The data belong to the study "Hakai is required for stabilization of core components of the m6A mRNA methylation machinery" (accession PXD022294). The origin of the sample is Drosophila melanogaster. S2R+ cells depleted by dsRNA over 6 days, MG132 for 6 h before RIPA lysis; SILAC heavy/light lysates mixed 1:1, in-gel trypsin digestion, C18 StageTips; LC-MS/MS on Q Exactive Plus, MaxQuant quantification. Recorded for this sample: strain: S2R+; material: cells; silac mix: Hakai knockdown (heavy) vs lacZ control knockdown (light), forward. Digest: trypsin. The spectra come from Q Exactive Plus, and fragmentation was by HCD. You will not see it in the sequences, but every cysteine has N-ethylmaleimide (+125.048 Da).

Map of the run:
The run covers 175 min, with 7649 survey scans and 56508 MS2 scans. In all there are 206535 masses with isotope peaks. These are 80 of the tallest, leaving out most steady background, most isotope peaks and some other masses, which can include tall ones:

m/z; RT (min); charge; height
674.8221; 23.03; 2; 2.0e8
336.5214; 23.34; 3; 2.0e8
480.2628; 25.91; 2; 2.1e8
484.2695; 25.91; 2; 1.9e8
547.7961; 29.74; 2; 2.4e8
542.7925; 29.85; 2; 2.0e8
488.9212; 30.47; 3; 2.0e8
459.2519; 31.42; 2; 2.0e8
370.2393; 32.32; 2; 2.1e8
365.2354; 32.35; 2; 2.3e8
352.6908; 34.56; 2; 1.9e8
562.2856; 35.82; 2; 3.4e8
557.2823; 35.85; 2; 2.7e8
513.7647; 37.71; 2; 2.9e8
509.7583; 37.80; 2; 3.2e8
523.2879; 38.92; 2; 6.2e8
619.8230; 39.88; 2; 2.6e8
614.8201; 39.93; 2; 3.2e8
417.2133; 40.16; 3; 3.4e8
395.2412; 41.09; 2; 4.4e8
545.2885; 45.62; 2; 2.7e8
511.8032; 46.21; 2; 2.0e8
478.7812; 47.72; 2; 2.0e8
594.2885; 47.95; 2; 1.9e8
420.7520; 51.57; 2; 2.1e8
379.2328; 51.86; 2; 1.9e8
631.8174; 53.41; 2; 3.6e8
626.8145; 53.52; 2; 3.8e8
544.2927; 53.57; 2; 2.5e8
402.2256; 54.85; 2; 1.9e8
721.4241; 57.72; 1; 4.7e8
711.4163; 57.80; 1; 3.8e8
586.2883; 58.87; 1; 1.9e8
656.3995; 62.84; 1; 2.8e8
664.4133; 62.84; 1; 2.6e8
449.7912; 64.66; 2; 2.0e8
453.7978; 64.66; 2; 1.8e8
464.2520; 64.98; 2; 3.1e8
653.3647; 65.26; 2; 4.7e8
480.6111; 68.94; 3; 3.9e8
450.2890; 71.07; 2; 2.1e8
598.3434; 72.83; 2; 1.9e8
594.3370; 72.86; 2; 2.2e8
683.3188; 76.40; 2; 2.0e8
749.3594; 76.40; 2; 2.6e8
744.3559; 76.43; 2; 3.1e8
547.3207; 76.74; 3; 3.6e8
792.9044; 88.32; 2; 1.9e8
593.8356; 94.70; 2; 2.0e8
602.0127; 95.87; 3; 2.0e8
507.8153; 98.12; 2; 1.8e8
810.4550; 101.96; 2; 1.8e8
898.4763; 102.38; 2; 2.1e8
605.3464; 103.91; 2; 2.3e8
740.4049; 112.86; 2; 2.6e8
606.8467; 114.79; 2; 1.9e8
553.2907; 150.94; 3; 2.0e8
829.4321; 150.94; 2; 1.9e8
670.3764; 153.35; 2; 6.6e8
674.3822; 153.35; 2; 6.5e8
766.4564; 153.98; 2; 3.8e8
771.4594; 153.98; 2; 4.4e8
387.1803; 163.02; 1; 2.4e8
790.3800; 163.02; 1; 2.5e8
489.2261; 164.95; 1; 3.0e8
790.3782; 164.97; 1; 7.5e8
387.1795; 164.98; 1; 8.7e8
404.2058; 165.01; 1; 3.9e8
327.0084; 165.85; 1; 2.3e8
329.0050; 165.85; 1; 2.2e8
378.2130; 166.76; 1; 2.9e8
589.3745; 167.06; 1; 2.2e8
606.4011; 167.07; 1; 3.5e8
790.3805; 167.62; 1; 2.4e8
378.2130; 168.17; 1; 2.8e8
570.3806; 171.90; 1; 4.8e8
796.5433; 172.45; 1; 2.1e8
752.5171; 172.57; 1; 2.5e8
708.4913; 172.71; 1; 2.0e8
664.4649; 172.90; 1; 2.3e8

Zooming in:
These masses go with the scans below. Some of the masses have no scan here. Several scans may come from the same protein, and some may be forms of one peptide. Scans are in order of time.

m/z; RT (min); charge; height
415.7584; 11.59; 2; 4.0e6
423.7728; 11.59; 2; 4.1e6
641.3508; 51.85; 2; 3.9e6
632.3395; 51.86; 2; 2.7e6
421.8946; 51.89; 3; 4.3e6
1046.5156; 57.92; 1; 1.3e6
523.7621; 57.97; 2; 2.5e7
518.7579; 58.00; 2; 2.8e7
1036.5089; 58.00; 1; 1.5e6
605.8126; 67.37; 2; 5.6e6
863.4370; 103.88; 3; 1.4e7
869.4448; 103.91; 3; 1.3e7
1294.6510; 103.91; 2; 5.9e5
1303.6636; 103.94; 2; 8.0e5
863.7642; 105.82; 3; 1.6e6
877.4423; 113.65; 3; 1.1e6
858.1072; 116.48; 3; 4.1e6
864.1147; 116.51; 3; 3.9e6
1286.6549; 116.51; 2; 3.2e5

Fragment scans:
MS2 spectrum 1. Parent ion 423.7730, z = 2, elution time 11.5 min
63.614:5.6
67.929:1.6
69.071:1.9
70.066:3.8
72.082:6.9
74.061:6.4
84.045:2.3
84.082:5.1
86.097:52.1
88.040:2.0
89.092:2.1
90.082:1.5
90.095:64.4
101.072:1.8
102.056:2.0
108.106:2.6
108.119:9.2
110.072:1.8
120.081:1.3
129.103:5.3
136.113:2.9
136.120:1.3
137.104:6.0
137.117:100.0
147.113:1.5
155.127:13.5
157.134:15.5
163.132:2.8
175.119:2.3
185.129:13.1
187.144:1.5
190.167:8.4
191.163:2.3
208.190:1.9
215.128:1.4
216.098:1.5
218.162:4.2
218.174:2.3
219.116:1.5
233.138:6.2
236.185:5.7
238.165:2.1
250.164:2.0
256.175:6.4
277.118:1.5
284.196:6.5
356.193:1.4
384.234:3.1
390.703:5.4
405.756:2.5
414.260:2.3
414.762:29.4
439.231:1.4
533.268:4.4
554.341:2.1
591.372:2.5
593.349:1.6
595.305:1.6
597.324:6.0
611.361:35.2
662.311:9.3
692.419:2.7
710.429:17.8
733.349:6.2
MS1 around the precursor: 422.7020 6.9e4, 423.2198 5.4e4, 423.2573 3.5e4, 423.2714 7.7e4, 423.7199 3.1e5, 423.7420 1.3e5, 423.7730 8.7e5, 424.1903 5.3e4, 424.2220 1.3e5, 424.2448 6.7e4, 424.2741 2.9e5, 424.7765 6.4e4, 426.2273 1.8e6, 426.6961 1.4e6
Assignment: K[Label:13C(6)15N(2)]VGGLGATK[Label:13C(6)15N(2)] - firm, 99%
Peaks accounted for:
- y_1-H2O, 137.117
- immonium L/I, 86.097
- y_7, 611.361
- y_8, 710.429
- y_1, 155.127
- immonium V, 72.082
- y_2, 256.175
- immonium T, 74.061
- b_2, 236.185
- y_4, 384.234
- b_8, 692.419
- b_7, 591.372
- b_2-H2O, 218.174
- y_2-H2O, 238.165
- y_6, 554.341
- a_2, 208.190
- y_7-H2O, 593.349

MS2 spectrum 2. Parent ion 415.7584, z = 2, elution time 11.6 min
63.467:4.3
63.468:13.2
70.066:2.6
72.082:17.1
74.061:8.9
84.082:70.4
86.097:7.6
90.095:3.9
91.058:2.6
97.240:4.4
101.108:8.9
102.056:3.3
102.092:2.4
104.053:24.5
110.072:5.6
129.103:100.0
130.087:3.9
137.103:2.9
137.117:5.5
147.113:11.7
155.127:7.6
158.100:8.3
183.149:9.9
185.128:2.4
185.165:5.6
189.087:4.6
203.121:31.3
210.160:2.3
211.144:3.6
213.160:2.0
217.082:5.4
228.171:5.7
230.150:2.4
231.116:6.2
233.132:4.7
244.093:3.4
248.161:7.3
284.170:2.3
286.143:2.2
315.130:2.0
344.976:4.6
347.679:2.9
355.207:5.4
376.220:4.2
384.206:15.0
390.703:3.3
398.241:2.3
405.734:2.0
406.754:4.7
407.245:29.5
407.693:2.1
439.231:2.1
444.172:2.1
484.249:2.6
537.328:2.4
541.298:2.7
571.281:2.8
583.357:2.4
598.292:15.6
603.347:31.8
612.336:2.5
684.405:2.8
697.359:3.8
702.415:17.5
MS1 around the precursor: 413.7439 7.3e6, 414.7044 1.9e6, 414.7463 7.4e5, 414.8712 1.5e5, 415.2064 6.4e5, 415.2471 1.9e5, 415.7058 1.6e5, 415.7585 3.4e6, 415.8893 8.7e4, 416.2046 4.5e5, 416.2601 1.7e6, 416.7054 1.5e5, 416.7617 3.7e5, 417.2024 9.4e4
Assignment: KVGGLGATK - firm, 99%
Peaks accounted for:
- y_1-H2O, 129.103
- immonium K-NH3, 84.082
- y_7, 603.347
- parent-NH3++, 407.245
- y_8, 702.415
- immonium V, 72.082
- y_1, 147.113
- a_1, 101.108
- immonium T, 74.061
- immonium L/I, 86.097
- y_2, 248.161
- b_2, 228.171
- parent-H2O++, 406.754
- y_4, 376.220
- y_1-NH3, 130.087
- b_2-NH3, 211.144
- b_8, 684.405
- y_2-H2O, 230.150
- b_7, 583.357
- b_2-H2O, 210.160

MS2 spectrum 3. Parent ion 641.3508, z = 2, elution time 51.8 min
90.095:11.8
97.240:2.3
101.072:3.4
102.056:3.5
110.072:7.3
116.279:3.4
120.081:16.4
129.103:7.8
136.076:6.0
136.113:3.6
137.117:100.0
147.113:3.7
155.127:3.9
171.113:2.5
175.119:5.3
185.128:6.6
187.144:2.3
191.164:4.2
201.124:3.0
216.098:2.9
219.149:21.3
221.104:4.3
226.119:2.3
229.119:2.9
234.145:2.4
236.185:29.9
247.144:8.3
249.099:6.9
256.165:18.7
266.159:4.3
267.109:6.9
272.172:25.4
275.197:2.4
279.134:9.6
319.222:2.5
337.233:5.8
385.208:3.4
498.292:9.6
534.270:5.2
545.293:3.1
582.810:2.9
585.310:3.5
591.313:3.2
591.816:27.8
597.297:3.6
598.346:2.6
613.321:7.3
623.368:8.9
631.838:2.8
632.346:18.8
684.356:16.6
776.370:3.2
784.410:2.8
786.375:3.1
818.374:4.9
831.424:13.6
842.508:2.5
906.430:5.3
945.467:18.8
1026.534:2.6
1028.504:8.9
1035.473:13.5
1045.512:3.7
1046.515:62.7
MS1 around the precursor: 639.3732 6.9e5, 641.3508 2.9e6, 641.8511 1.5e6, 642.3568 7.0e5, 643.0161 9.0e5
Assignment: VK[Label:13C(6)15N(2)]TNFADIEAR[Label:13C(6)15N(4)] - firm, 99%
Peaks accounted for:
- y_9, 1046.515
- b_2, 236.185
- y_10++, 591.816
- parent-H2O++, 632.346
- y_8, 945.467
- y_2, 256.165
- y_6, 684.356
- immonium F, 120.081
- y_7, 831.424
- y_4, 498.292
- y_9-H2O, 1028.504
- y_5, 613.321
- y_1, 185.128
- b_3, 337.233
- immonium E, 102.056
- y_3, 385.208
- int DI-CO, 201.124
- int TN, 216.098
- y_10-H2O++, 582.810
- int DI, 229.119
- b_7, 784.410
- b_5, 598.346
- b_9, 1026.534
- b_3-H2O, 319.222

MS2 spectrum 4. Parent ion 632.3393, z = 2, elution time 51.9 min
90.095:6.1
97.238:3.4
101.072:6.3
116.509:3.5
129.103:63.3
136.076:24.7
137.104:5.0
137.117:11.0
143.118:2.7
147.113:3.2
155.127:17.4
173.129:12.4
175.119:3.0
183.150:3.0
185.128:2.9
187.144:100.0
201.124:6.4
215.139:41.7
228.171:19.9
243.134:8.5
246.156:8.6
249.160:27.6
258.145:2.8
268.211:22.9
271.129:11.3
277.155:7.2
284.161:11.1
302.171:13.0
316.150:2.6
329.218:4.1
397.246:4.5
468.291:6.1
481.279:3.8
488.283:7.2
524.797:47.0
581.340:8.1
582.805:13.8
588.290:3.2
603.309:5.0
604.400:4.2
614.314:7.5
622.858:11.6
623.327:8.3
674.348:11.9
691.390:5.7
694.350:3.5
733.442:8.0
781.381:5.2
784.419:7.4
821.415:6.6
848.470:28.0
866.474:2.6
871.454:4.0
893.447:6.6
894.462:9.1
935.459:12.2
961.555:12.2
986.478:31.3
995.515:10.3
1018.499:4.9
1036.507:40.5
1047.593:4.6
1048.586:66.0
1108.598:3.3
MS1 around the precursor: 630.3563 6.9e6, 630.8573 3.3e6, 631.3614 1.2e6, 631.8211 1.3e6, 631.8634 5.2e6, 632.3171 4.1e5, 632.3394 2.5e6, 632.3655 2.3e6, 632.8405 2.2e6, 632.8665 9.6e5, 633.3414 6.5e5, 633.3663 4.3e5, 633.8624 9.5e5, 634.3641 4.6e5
Assignment: VKTNFADIEAR - firm, 99%
Peaks accounted for:
- y_9, 1036.507
- b_2, 228.171
- y_10++, 582.805
- y_8, 935.459
- y_6, 674.348
- y_2, 246.156
- y_4, 488.283
- y_7, 821.415
- y_5, 603.309
- y_9-H2O, 1018.499
- b_3, 329.218
- y_1, 175.119

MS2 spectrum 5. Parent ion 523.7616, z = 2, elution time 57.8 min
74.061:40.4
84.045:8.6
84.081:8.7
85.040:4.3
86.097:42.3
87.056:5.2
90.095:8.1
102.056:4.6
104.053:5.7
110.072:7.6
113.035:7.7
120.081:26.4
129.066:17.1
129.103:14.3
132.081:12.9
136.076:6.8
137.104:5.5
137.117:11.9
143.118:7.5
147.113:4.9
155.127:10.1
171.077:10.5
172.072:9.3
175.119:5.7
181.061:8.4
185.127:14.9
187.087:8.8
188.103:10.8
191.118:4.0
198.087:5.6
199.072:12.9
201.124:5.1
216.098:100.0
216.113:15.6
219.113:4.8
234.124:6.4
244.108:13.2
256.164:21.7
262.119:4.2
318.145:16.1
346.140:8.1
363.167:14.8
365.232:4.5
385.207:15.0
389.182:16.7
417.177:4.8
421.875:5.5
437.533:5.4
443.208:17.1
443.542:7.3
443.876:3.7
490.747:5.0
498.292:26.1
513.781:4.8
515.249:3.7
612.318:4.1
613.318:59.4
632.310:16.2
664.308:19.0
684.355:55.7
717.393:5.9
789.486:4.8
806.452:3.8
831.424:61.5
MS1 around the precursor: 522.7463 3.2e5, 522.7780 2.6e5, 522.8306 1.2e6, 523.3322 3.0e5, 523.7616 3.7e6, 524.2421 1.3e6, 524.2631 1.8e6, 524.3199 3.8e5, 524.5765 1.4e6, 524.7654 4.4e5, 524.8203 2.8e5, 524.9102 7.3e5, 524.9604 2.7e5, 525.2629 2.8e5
Relative to scan 3, this peptide measures about 235.18 Da lighter. Shared peaks include that scan's y_1, y_2, y_3, y_4, y_5, y_6 and y_7. Shifted by that mass: scan 3's b_5 to 363.167 (b_3 here).
Assignment: TNFADIEAR[Label:13C(6)15N(4)] - firm, 99%
Peaks accounted for:
- b_2, 216.098
- y_7, 831.424
- y_5, 613.318
- y_6, 684.355
- immonium L/I, 86.097
- a_1, 74.061
- immonium F, 120.081
- y_4, 498.292
- y_2, 256.164
- y_3, 385.207
- y_1, 185.127
- b_3, 363.167
- b_2-NH3, 199.072
- a_2, 188.103
- immonium E-H2O, 84.045
- b_3-NH3, 346.140
- int NF-CO, 234.124
- b_2-H2O, 198.087
- immonium N, 87.056
- int FA, 219.113
- b_4-NH3, 417.177
- immonium E, 102.056
- int NF, 262.119
- int FA-CO, 191.118
- parent-NH3++, 515.249

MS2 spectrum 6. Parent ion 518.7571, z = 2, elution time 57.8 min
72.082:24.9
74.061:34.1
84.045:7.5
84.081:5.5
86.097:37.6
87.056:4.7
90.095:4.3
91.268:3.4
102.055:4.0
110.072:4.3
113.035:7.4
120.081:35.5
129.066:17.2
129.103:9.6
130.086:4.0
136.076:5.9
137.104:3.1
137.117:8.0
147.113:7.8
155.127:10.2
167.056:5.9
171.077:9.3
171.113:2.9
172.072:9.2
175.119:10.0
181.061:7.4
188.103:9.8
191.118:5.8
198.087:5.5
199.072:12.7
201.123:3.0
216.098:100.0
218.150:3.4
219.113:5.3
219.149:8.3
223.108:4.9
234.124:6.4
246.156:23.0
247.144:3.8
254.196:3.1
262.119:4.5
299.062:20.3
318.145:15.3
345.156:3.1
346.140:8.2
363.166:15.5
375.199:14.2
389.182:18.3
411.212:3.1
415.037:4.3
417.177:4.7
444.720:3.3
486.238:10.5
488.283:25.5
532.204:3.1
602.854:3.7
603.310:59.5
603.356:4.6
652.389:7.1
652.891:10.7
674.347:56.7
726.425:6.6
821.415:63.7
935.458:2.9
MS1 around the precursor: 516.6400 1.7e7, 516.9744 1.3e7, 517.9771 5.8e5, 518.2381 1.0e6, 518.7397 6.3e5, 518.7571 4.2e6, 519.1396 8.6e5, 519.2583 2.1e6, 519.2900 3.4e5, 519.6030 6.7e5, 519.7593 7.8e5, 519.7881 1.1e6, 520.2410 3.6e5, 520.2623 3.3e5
Compared with scan 5, the neutral mass is about 10.01 Da lighter. Recurring here: scan 5's b_2 and b_3. Shifted by that mass: that scan's y_1 to 175.119, y_2 to 246.156, y_3 to 375.199, y_4 to 488.283, y_5 to 603.310.
Assignment: TNFADIEAR - firm, 99%
Peaks accounted for:
- b_2, 216.098
- y_7, 821.415
- y_5, 603.310
- y_6, 674.347
- immonium L/I, 86.097
- immonium F, 120.081
- a_1, 74.061
- y_4, 488.283
- y_2, 246.156
- b_3, 363.166
- y_3, 375.199
- b_2-NH3, 199.072
- y_1, 175.119
- a_2, 188.103
- b_3-NH3, 346.140
- immonium E-H2O, 84.045
- int NF-CO, 234.124
- int FA-CO, 191.118
- b_2-H2O, 198.087
- int FA, 219.113
- b_4-NH3, 417.177
- immonium N, 87.056
- int NF, 262.119
- immonium E, 102.055
- b_3-H2O, 345.156
- b_5-NH3, 532.204
- y_7++, 411.212
- y_8, 935.458

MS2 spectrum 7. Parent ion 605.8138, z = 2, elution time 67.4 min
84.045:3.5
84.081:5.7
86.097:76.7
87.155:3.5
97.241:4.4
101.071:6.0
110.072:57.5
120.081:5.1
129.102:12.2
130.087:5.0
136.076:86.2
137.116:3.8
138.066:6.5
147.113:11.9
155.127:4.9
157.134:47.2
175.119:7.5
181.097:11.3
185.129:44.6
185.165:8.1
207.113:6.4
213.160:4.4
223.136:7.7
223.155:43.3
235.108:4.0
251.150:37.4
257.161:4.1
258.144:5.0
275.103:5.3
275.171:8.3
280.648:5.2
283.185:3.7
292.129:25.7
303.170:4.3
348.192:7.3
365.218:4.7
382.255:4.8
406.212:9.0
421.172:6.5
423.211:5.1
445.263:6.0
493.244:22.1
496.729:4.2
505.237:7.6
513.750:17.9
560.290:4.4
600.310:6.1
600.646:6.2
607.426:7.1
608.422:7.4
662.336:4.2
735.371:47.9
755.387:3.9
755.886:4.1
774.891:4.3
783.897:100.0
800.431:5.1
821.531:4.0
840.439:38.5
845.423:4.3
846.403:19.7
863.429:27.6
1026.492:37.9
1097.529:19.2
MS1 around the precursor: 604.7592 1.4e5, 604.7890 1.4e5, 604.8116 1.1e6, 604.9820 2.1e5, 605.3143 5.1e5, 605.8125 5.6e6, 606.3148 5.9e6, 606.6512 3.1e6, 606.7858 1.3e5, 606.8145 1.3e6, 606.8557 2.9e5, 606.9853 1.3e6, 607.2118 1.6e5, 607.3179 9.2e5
Assignment: LAYQELSMQK - firm, 99%
Peaks accounted for:
- immonium Y, 136.076
- immonium L/I, 86.097
- y_6, 735.371
- a_2, 157.134
- b_2, 185.129
- y_8, 1026.492
- y_7, 863.429
- int YQ, 292.129
- y_4, 493.244
- y_7-NH3, 846.403
- y_9, 1097.529
- y_8++, 513.750
- y_1-H2O, 129.102
- y_1, 147.113
- y_3, 406.212
- y_2, 275.171
- y_8-NH3++, 505.237
- b_3, 348.192
- int YQE, 421.172
- int AY-CO, 207.113
- immonium Q, 101.071
- immonium K-NH3, 84.081
- y_7-H2O++, 423.211
- y_1-NH3, 130.087
- y_2-NH3, 258.144
- y_7-H2O, 845.423
- y_2-H2O, 257.161
- int AY, 235.108
- immonium E-H2O, 84.045

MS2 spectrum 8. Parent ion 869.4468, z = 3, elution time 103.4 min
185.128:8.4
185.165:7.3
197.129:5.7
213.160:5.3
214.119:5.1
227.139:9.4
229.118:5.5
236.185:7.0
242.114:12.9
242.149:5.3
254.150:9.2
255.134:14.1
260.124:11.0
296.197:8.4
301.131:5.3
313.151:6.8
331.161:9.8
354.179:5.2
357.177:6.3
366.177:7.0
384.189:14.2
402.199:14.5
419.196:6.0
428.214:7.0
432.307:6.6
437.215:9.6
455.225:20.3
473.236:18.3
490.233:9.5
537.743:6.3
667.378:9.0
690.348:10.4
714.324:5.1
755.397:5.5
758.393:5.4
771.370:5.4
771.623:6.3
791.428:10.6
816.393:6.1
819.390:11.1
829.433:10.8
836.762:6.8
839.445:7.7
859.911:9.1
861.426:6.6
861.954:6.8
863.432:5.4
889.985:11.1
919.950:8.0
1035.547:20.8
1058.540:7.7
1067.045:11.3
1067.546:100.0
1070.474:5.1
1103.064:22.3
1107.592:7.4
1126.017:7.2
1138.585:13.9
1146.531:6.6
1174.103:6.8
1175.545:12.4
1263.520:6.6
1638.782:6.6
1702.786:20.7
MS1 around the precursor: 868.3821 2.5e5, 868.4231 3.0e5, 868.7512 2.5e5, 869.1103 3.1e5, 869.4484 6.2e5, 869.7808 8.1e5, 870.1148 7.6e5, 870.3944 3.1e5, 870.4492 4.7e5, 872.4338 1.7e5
Assignment: TSAAAAPVVK[Label:13C(6)15N(2)]PQTAEDELETVASM[Oxidation]R[Label:13C(6)15N(4)] - good, 90%
Peaks accounted for:
- y_19++, 1067.546
- y_20++, 1103.064
- y_19-CH4SO++, 1035.547
- y_15, 1702.786
- b_6-H2O, 455.225
- b_6, 473.236
- b_5, 402.199
- b_5-H2O, 384.189
- y_21++, 1138.585
- b_3-H2O, 242.114
- y_7, 819.390
- b_3, 260.124
- y_6, 690.348
- b_4, 331.161
- y_4, 490.233
- y_1, 185.128
- int PVV, 296.197
- y_16++, 919.950
- y_19-H2O++, 1058.540
- int VK[Label:13C(6)15N(2)], 236.185
- b_4-H2O, 313.151
- y_22++, 1174.103
- int PVVK[Label:13C(6)15N(2)], 432.307
- y_15-CH4SO, 1638.782
- y_3, 419.196
- int PV, 197.129
- y_7-CH4SO, 755.397
- parent-H2O+++, 863.432
- int AAA, 214.119

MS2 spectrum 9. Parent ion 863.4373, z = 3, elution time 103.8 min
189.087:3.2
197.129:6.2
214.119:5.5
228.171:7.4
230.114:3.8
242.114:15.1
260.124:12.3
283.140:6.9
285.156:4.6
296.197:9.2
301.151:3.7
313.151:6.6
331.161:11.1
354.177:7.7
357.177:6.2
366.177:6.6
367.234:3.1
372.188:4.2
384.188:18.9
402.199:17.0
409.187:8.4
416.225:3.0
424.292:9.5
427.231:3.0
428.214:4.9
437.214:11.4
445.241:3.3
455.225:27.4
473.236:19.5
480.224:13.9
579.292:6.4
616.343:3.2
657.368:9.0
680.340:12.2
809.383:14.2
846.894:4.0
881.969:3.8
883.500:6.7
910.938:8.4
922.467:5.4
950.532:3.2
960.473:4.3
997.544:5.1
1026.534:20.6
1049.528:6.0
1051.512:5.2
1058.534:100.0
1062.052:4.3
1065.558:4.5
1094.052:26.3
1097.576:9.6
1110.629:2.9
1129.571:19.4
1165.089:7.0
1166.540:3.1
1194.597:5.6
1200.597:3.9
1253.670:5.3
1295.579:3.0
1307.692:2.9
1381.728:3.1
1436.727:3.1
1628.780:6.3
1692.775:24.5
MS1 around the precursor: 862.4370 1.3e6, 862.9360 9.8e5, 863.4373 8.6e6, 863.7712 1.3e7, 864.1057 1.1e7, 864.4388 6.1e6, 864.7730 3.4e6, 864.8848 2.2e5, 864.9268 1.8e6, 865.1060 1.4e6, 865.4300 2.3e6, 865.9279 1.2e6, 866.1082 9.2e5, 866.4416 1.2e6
Against scan 8, this peptide measures about 18.03 Da lighter. Recurring here: scan 8's b_3, b_4, b_5 and b_6. Shifted by that mass, divided by the ion's charge: scan 8's y_16++ to 910.938, y_19++ to 1058.534, y_20++ to 1094.052, y_21++ to 1129.571, y_22++ to 1165.089.
Assignment: TSAAAAPVVKPQTAEDELETVASM[Oxidation]R - firm, 99%
Peaks accounted for:
- y_19++, 1058.534
- b_6-H2O, 455.225
- y_20++, 1094.052
- y_15, 1692.775
- y_19-CH4SO++, 1026.534
- b_6, 473.236
- y_21++, 1129.571
- b_5-H2O, 384.188
- b_5, 402.199
- b_3-H2O, 242.114
- y_7, 809.383
- y_4, 480.224
- b_3, 260.124
- y_6, 680.340
- b_4, 331.161
- y_21-CH4SO++, 1097.576
- int PVVK, 424.292
- int PVV, 296.197
- y_16++, 910.938
- y_3, 409.187
- int VK, 228.171
- y_22++, 1165.089
- int QTA-H2O, 283.140
- b_4-H2O, 313.151
- y_5, 579.292
- y_15-CH4SO, 1628.780
- int PV, 197.129
- y_19-H2O++, 1049.528
- int AAA, 214.119
- y_8, 922.467
- y_9, 1051.512
- int AAAA, 285.156
- y_20-CH4SO++, 1062.052
- y_17++, 960.473
- y_15++, 846.894
- y_23++, 1200.597
- int QT, 230.114
- int QTA, 301.151
- a_6, 445.241
- b_2, 189.087
- y_6-CH4SO, 616.343
- int APVV, 367.234
- y_10, 1166.540
- y_4-CH4SO, 416.225
- y_11, 1295.579

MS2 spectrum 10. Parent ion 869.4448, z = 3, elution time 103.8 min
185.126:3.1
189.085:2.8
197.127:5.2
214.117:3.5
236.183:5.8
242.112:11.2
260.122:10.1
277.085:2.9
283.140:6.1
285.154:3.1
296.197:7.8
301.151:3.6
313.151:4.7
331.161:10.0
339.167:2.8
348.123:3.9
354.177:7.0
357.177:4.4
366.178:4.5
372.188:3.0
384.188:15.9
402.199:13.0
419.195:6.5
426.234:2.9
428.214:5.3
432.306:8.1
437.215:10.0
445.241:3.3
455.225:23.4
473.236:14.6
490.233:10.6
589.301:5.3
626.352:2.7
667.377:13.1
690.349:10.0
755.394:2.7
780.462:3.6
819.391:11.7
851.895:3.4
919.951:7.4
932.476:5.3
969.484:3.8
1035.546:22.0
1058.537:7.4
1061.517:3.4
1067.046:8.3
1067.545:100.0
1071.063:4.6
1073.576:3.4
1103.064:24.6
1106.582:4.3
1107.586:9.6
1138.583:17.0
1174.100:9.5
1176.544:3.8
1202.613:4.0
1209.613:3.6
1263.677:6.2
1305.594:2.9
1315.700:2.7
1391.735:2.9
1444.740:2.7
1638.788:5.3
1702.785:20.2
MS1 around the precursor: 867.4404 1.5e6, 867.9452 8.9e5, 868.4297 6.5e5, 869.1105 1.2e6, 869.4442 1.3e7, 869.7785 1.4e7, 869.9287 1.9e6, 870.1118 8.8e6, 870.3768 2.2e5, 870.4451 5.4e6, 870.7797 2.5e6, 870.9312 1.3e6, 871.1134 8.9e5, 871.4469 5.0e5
The same precursor as scan 8 and at about the same time. Shared peaks include scan 8's y_6, y_7, y_15, y_16++, y_19++, y_20++, y_21++ and y_22++.
Assignment: TSAAAAPVVK[Label:13C(6)15N(2)]PQTAEDELETVASM[Oxidation]R[Label:13C(6)15N(4)] - firm, 99%
Peaks accounted for:
- y_19++, 1067.545
- y_20++, 1103.064
- b_6-H2O, 455.225
- y_19-CH4SO++, 1035.546
- y_15, 1702.785
- y_21++, 1138.583
- b_5-H2O, 384.188
- b_6, 473.236
- b_5, 402.199
- y_7, 819.391
- b_3-H2O, 242.112
- y_4, 490.233
- b_3, 260.122
- y_6, 690.349
- b_4, 331.161
- y_22++, 1174.100
- int PVVK[Label:13C(6)15N(2)], 432.306
- int PVV, 296.197
- y_16++, 919.951
- y_19-H2O++, 1058.537
- y_3, 419.195
- int QTA-H2O, 283.140
- int VK[Label:13C(6)15N(2)], 236.183
- y_8, 932.476
- y_5, 589.301
- y_15-CH4SO, 1638.788
- int PV, 197.127
- b_4-H2O, 313.151
- y_20-CH4SO++, 1071.063
- y_21-CH4SO++, 1106.582
- y_17++, 969.484
- y_10, 1176.544
- int QTA, 301.151
- y_23++, 1209.613
- int AAA, 214.117
- y_9, 1061.517
- y_15++, 851.895
- a_6, 445.241
- y_1, 185.126
- int AAAA, 285.154
- y_4-CH4SO, 426.234
- y_11, 1305.594
- b_2, 189.085
- y_6-CH4SO, 626.352
- y_7-CH4SO, 755.394

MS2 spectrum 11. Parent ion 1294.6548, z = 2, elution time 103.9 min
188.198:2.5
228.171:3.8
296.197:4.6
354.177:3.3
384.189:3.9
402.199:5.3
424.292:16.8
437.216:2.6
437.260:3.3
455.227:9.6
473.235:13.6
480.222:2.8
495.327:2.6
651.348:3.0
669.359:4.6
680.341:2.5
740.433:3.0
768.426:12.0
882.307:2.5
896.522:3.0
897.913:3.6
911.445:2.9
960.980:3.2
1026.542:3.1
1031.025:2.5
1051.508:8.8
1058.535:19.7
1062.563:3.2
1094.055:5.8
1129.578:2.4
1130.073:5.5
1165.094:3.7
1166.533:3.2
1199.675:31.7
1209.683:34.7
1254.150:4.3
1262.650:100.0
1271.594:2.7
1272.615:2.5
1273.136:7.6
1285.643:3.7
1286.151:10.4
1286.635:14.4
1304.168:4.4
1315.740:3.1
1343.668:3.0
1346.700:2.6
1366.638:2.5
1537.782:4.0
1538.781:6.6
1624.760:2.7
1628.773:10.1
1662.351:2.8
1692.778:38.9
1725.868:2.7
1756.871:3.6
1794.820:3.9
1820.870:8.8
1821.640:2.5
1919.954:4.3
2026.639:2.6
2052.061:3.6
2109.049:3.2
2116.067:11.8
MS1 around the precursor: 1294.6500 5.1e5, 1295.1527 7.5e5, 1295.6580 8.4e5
The same neutral mass as scan 9, in a different charge state and at about the same time. Recurring here: that scan's y_6, y_9, y_10, y_15, y_19++, y_20++, y_21++ and y_22++.
Assignment: TSAAAAPVVKPQTAEDELETVASM[Oxidation]R - firm, 99%
Peaks accounted for:
- parent-CH4SO++, 1262.650
- y_15, 1692.778
- y_19++, 1058.535
- int PVVK, 424.292
- b_6, 473.235
- b_9, 768.426
- y_19, 2116.067
- parent-NH3++, 1286.151
- y_15-CH4SO, 1628.773
- b_6-H2O, 455.227
- y_9, 1051.508
- y_16, 1820.870
- b_16 isotope, 1538.781
- y_20++, 1094.055
- y_21++ isotope, 1130.073
- b_5, 402.199
- b_8, 669.359
- int PVV, 296.197
- y_17, 1919.954
- b_16, 1537.782
- b_5-H2O, 384.189
- y_22++, 1165.094
- parent-H2O++, 1285.643
- y_19-CH4SO, 2052.061
- y_16-CH4SO, 1756.871
- b_21, 2109.049
- y_10, 1166.533
- y_19-CH4SO++, 1026.542
- a_9, 740.433
- b_8-H2O, 651.348
- b_10, 896.522
- y_4, 480.222
- y_6, 680.341
- y_21++, 1129.578

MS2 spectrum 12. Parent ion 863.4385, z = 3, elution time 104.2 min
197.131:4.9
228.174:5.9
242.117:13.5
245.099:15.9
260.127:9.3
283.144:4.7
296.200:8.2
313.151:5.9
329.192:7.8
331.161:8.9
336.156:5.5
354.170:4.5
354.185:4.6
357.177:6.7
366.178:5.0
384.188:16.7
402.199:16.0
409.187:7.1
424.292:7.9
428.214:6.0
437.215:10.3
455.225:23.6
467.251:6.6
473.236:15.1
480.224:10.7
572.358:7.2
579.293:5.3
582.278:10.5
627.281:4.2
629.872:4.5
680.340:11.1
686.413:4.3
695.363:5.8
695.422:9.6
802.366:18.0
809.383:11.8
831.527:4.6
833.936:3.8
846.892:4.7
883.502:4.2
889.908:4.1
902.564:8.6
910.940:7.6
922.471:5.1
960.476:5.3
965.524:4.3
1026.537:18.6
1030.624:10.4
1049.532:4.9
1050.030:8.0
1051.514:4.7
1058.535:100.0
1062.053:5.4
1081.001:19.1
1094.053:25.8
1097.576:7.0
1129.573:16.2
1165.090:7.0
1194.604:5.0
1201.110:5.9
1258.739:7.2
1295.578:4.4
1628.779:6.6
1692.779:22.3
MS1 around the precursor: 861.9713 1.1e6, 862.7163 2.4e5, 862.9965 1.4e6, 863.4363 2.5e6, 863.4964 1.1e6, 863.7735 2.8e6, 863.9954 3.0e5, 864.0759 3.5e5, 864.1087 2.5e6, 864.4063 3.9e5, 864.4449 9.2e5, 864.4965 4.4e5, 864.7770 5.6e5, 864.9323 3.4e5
The same neutral mass as scan 11, at another charge and at about the same time. Recurring here: scan 11's y_4, y_6, y_9, y_15, y_19++, y_20++, y_21++ and y_22++.
Assignment: TSAAAAPVVKPQTAEDELETVASM[Oxidation]R - firm, 99%
Peaks accounted for:
- y_19++, 1058.535
- y_20++, 1094.053
- b_6-H2O, 455.225
- y_15, 1692.779
- y_19-CH4SO++, 1026.537
- b_5-H2O, 384.188
- y_21++, 1129.573
- b_5, 402.199
- b_6, 473.236
- b_3-H2O, 242.117
- y_7, 809.383
- y_6, 680.340
- y_4, 480.224
- b_3, 260.127
- b_4, 331.161
- y_19-NH3++, 1050.030
- int PVVK, 424.292
- y_16++, 910.940
- y_3, 409.187
- y_21-CH4SO++, 1097.576
- y_22++, 1165.090
- y_15-CH4SO, 1628.779
- b_4-H2O, 313.151
- y_20-CH4SO++, 1062.053
- y_17++, 960.476
- y_5, 579.293
- y_8, 922.471
- y_19-H2O++, 1049.532
- y_15++, 846.892
- y_9, 1051.514
- y_11, 1295.578

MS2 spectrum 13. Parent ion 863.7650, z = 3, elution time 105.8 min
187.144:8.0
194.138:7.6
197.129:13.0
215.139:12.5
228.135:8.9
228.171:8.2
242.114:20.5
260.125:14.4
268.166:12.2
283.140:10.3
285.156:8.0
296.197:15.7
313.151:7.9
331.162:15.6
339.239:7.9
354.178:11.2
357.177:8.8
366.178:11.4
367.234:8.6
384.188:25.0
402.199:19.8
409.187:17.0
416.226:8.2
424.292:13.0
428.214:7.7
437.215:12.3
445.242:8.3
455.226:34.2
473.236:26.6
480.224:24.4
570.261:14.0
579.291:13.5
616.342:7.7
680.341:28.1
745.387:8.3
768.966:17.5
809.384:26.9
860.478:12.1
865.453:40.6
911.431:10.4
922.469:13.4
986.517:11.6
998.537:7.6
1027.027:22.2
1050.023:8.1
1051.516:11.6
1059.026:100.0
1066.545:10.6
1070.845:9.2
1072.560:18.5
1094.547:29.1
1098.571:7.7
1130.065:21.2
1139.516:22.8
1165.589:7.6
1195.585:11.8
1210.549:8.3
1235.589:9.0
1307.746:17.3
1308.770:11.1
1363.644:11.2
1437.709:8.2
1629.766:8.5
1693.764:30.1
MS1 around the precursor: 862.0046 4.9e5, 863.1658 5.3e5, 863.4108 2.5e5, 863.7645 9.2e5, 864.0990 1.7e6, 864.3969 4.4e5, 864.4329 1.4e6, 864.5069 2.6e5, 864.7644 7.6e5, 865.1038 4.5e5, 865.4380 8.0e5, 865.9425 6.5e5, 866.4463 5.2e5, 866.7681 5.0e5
Relative to scan 11, the neutral mass is about 0.98 Da heavier. The peaks in common include scan 11's b_5, b_6, y_4, y_6 and y_9. Moved by the same mass, divided by the ion's charge: scan 11's y_15 to 1693.764, y_19++ to 1059.026, y_20++ to 1094.547, y_21++ to 1130.065, y_22++ to 1165.589.
Assignment: TSAAAAPVVKPQ[Deamidated]TAEDELETVASM[Oxidation]R - good, 90%
Peaks accounted for:
- y_19++, 1059.026
- b_6-H2O, 455.226
- y_15, 1693.764
- y_20++, 1094.547
- y_6, 680.341
- y_7, 809.384
- b_6, 473.236
- b_5-H2O, 384.188
- y_4, 480.224
- y_19-CH4SO++, 1027.027
- y_21++, 1130.065
- b_3-H2O, 242.114
- b_5, 402.199
- y_3, 409.187
- int PVV, 296.197
- b_4, 331.162
- b_3, 260.125
- y_5, 579.291
- y_8, 922.469
- int PVVK, 424.292
- int PV, 197.129
- int APV, 268.166
- y_9, 1051.516
- y_16++, 911.431
- int APVV, 367.234
- y_15-CH4SO, 1629.766
- a_6, 445.242
- y_7-CH4SO, 745.387
- int VK, 228.171
- y_4-CH4SO, 416.226
- y_19-H2O++, 1050.023
- int AAAA, 285.156
- b_4-H2O, 313.151
- y_6-CH4SO, 616.342
- y_22++, 1165.589

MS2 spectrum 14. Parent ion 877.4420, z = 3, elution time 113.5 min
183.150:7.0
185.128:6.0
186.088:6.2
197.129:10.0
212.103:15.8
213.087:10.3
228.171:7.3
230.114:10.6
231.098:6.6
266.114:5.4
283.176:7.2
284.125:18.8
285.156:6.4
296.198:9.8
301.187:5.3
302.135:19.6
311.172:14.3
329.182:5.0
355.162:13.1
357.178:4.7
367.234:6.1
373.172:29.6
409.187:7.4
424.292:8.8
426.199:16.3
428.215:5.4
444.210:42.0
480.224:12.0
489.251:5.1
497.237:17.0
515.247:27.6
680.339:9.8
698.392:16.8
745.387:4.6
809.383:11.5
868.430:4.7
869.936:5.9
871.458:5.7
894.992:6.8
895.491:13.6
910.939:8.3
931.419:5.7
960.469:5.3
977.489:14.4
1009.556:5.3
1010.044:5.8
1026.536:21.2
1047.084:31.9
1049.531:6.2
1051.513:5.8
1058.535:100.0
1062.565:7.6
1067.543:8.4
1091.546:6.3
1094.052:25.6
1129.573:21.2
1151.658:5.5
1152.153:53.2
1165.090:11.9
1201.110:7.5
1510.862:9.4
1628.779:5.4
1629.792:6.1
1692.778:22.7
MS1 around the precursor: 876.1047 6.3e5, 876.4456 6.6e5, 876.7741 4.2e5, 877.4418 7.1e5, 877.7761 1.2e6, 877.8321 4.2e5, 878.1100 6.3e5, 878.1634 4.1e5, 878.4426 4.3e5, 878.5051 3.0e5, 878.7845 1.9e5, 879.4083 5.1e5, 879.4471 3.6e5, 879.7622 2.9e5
Compared with scan 11, the neutral mass is about 42.01 Da heavier. Shared peaks include scan 11's y_4, y_6, y_9, y_15, y_19++, y_20++, y_21++ and y_22++. Shifted by that mass: that scan's b_5 to 444.210, b_6 to 515.247.
Assignment: [Acetyl]-TSAAAAPVVKPQTAEDELETVASM[Oxidation]R - fair, 75% / none of these - speculative, 25%
Peaks accounted for:
- y_19++, 1058.535
- b_5, 444.210
- b_4, 373.172
- b_6, 515.247
- y_20++, 1094.052
- y_15, 1692.778
- y_21++, 1129.573
- y_19-CH4SO++, 1026.536
- b_3, 302.135
- b_3-H2O, 284.125
- b_6-H2O, 497.237
- b_5-H2O, 426.199
- int QT-H2O, 212.103
- int AAAP, 311.172
- b_4-H2O, 355.162
- y_4, 480.224
- y_22++, 1165.090
- y_7, 809.383
- int QT, 230.114
- b_2-H2O, 213.087
- int PV, 197.129
- y_6, 680.339
- int PVV, 296.198
- int PVVK, 424.292
- y_16++, 910.939
- y_3, 409.187
- int VK, 228.171
- b_2, 231.098
- int AAAA, 285.156
- y_19-H2O++, 1049.531
- y_15-CH4SO isotope, 1629.792
- int APVV, 367.234
- y_9, 1051.513
- y_15-CH4SO, 1628.779
- y_17++, 960.469
- y_7-CH4SO, 745.387

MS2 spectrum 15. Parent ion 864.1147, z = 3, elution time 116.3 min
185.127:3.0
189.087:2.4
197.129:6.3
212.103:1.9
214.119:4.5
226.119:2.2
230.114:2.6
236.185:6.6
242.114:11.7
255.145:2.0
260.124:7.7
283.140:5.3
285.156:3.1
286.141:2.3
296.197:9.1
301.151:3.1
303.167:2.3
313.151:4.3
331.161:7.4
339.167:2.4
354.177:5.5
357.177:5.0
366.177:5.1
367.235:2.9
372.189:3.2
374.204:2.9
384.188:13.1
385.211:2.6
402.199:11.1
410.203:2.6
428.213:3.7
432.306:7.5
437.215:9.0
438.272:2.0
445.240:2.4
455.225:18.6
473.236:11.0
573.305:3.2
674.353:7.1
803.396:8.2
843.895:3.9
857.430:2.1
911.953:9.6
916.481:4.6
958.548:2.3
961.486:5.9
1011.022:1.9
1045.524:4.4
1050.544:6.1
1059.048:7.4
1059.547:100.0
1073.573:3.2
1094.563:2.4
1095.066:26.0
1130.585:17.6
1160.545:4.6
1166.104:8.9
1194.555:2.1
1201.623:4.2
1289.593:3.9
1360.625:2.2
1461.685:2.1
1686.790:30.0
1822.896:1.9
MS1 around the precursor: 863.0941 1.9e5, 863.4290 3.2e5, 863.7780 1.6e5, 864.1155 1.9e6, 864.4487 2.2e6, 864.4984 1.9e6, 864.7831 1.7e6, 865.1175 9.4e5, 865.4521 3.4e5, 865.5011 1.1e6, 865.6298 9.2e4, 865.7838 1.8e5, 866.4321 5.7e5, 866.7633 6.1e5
Compared with scan 10, the neutral mass is about 15.99 Da lighter. Shared peaks include that scan's b_2, b_3, b_4, b_5, b_6 and y_1. Shifted by that mass: that scan's y_5 to 573.305, y_6 to 674.353, y_7 to 803.396, y_8 to 916.481, y_9 to 1045.524.
Assignment: TSAAAAPVVK[Label:13C(6)15N(2)]PQTAEDELETVASMR[Label:13C(6)15N(4)] - firm, 99%
Peaks accounted for:
- y_19++, 1059.547
- y_15, 1686.790
- y_20++, 1095.066
- b_6-H2O, 455.225
- y_21++, 1130.585
- b_5-H2O, 384.188
- b_3-H2O, 242.114
- b_5, 402.199
- b_6, 473.236
- y_16++, 911.953
- int PVV, 296.197
- y_22++, 1166.104
- y_7, 803.396
- b_3, 260.124
- int PVVK[Label:13C(6)15N(2)], 432.306
- b_4, 331.161
- b_21++, 1059.048
- y_6, 674.353
- int VK[Label:13C(6)15N(2)], 236.185
- int PV, 197.129
- y_17++, 961.486
- int QTA-H2O, 283.140
- y_8, 916.481
- y_10, 1160.545
- int AAA, 214.119
- y_9, 1045.524
- b_4-H2O, 313.151
- y_23++, 1201.623
- y_11, 1289.593
- y_15++, 843.895
- y_5, 573.305
- int AAAA, 285.156
- int QTA, 301.151
- y_1, 185.127
- a_5, 374.204
- int APVV, 367.235
- int QT, 230.114
- b_22++, 1094.563
- a_6, 445.240
- b_2, 189.087
- a_4, 303.167
- y_12, 1360.625
- int PQ, 226.119
- y_13, 1461.685
- y_16, 1822.896
- int QT-H2O, 212.103
- y_18++, 1011.022

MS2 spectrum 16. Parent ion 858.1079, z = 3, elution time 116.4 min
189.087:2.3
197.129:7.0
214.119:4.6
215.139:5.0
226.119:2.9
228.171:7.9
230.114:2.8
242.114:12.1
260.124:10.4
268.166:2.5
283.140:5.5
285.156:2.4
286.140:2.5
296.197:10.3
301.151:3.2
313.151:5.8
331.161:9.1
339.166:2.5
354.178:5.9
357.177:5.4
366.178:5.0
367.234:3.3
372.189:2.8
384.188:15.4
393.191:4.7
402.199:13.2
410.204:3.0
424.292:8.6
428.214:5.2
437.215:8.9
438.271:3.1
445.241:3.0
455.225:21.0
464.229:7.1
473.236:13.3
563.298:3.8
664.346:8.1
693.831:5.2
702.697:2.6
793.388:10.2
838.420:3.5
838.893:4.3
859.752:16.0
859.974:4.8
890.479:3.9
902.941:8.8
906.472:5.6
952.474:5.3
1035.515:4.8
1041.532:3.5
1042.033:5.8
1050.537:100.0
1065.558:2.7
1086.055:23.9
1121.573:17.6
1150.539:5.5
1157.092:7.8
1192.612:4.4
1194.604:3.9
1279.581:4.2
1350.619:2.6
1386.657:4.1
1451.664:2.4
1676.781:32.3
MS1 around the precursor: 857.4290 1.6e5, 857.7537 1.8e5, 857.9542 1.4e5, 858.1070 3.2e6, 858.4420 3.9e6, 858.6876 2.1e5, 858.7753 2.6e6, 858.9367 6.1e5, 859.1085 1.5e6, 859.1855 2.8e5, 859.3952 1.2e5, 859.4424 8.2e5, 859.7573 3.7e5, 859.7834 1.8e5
Relative to scan 9, the neutral mass is about 15.99 Da lighter. Shared peaks include scan 9's b_2, b_3, b_4, b_5 and b_6. Moved by the same mass: that scan's y_3 to 393.191, y_4 to 464.229, y_5 to 563.298, y_6 to 664.346, y_7 to 793.388.
Assignment: TSAAAAPVVKPQTAEDELETVASMR - firm, 99%
Peaks accounted for:
- y_19++, 1050.537
- y_15, 1676.781
- y_20++, 1086.055
- b_6-H2O, 455.225
- y_21++, 1121.573
- b_5-H2O, 384.188
- b_6, 473.236
- b_5, 402.199
- b_3-H2O, 242.114
- b_3, 260.124
- int PVV, 296.197
- y_7, 793.388
- b_4, 331.161
- y_16++, 902.941
- int PVVK, 424.292
- y_6, 664.346
- int VK, 228.171
- y_22++, 1157.092
- y_4, 464.229
- int PV, 197.129
- b_4-H2O, 313.151
- y_19-H2O++ isotope, 1042.033
- y_8, 906.472
- y_10, 1150.539
- int QTA-H2O, 283.140
- y_17++, 952.474
- y_9, 1035.515
- y_3, 393.191
- int AAA, 214.119
- y_23++, 1192.612
- y_15++, 838.893
- y_11, 1279.581
- y_5, 563.298
- y_19-H2O++, 1041.532
- int APVV, 367.234
- int QTA, 301.151
- a_6, 445.241
- int PQ, 226.119
- int QT, 230.114
- y_12, 1350.619
- int APV, 268.166
- int AAAA, 285.156
- y_13, 1451.664
- b_2, 189.087

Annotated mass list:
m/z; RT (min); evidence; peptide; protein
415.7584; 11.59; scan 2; KVGGLGATK; ArfGAP3
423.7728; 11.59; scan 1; K[Label:13C(6)15N(2)]VGGLGATK[Label:13C(6)15N(2)]; ArfGAP3
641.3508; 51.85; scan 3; VK[Label:13C(6)15N(2)]TNFADIEAR[Label:13C(6)15N(4)]; ArfGAP3
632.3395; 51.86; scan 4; VKTNFADIEAR; ArfGAP3
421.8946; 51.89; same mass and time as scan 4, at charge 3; VKTNFADIEAR; ArfGAP3
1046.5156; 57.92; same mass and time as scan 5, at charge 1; TNFADIEAR[Label:13C(6)15N(4)]; ArfGAP3
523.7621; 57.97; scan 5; TNFADIEAR[Label:13C(6)15N(4)]; ArfGAP3
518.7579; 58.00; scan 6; TNFADIEAR; ArfGAP3
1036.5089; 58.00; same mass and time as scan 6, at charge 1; TNFADIEAR; ArfGAP3
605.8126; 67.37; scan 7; LAYQELSMQK; ArfGAP3
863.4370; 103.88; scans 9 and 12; TSAAAAPVVKPQTAEDELETVASM[Oxidation]R; ArfGAP3
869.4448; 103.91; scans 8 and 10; TSAAAAPVVK[Label:13C(6)15N(2)]PQTAEDELETVASM[Oxidation]R[Label:13C(6)15N(4)]; ArfGAP3
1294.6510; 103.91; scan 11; TSAAAAPVVKPQTAEDELETVASM[Oxidation]R; ArfGAP3
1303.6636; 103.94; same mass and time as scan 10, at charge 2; TSAAAAPVVK[Label:13C(6)15N(2)]PQTAEDELETVASM[Oxidation]R[Label:13C(6)15N(4)]; ArfGAP3
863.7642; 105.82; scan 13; TSAAAAPVVKPQ[Deamidated]TAEDELETVASM[Oxidation]R; ArfGAP3
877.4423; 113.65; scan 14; [Acetyl]-TSAAAAPVVKPQTAEDELETVASM[Oxidation]R (uncertain); ArfGAP3, if the peptide is right
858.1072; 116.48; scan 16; TSAAAAPVVKPQTAEDELETVASMR; ArfGAP3
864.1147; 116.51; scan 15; TSAAAAPVVK[Label:13C(6)15N(2)]PQTAEDELETVASMR[Label:13C(6)15N(4)]; ArfGAP3
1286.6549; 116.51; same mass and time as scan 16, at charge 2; TSAAAAPVVKPQTAEDELETVASMR; ArfGAP3

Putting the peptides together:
- Scans 1, 2, 3, 4, 5, 6, 7, 8, 9, 10, 11, 12, 13, 15 and 16: 5 peptides of ADP-ribosylation factor GTPase activating protein 3, isoform H (ArfGAP3, A8JNX0). These scans cover residues 229-248 and 257-291 of its 553 residues. Scan 14 may belong here too.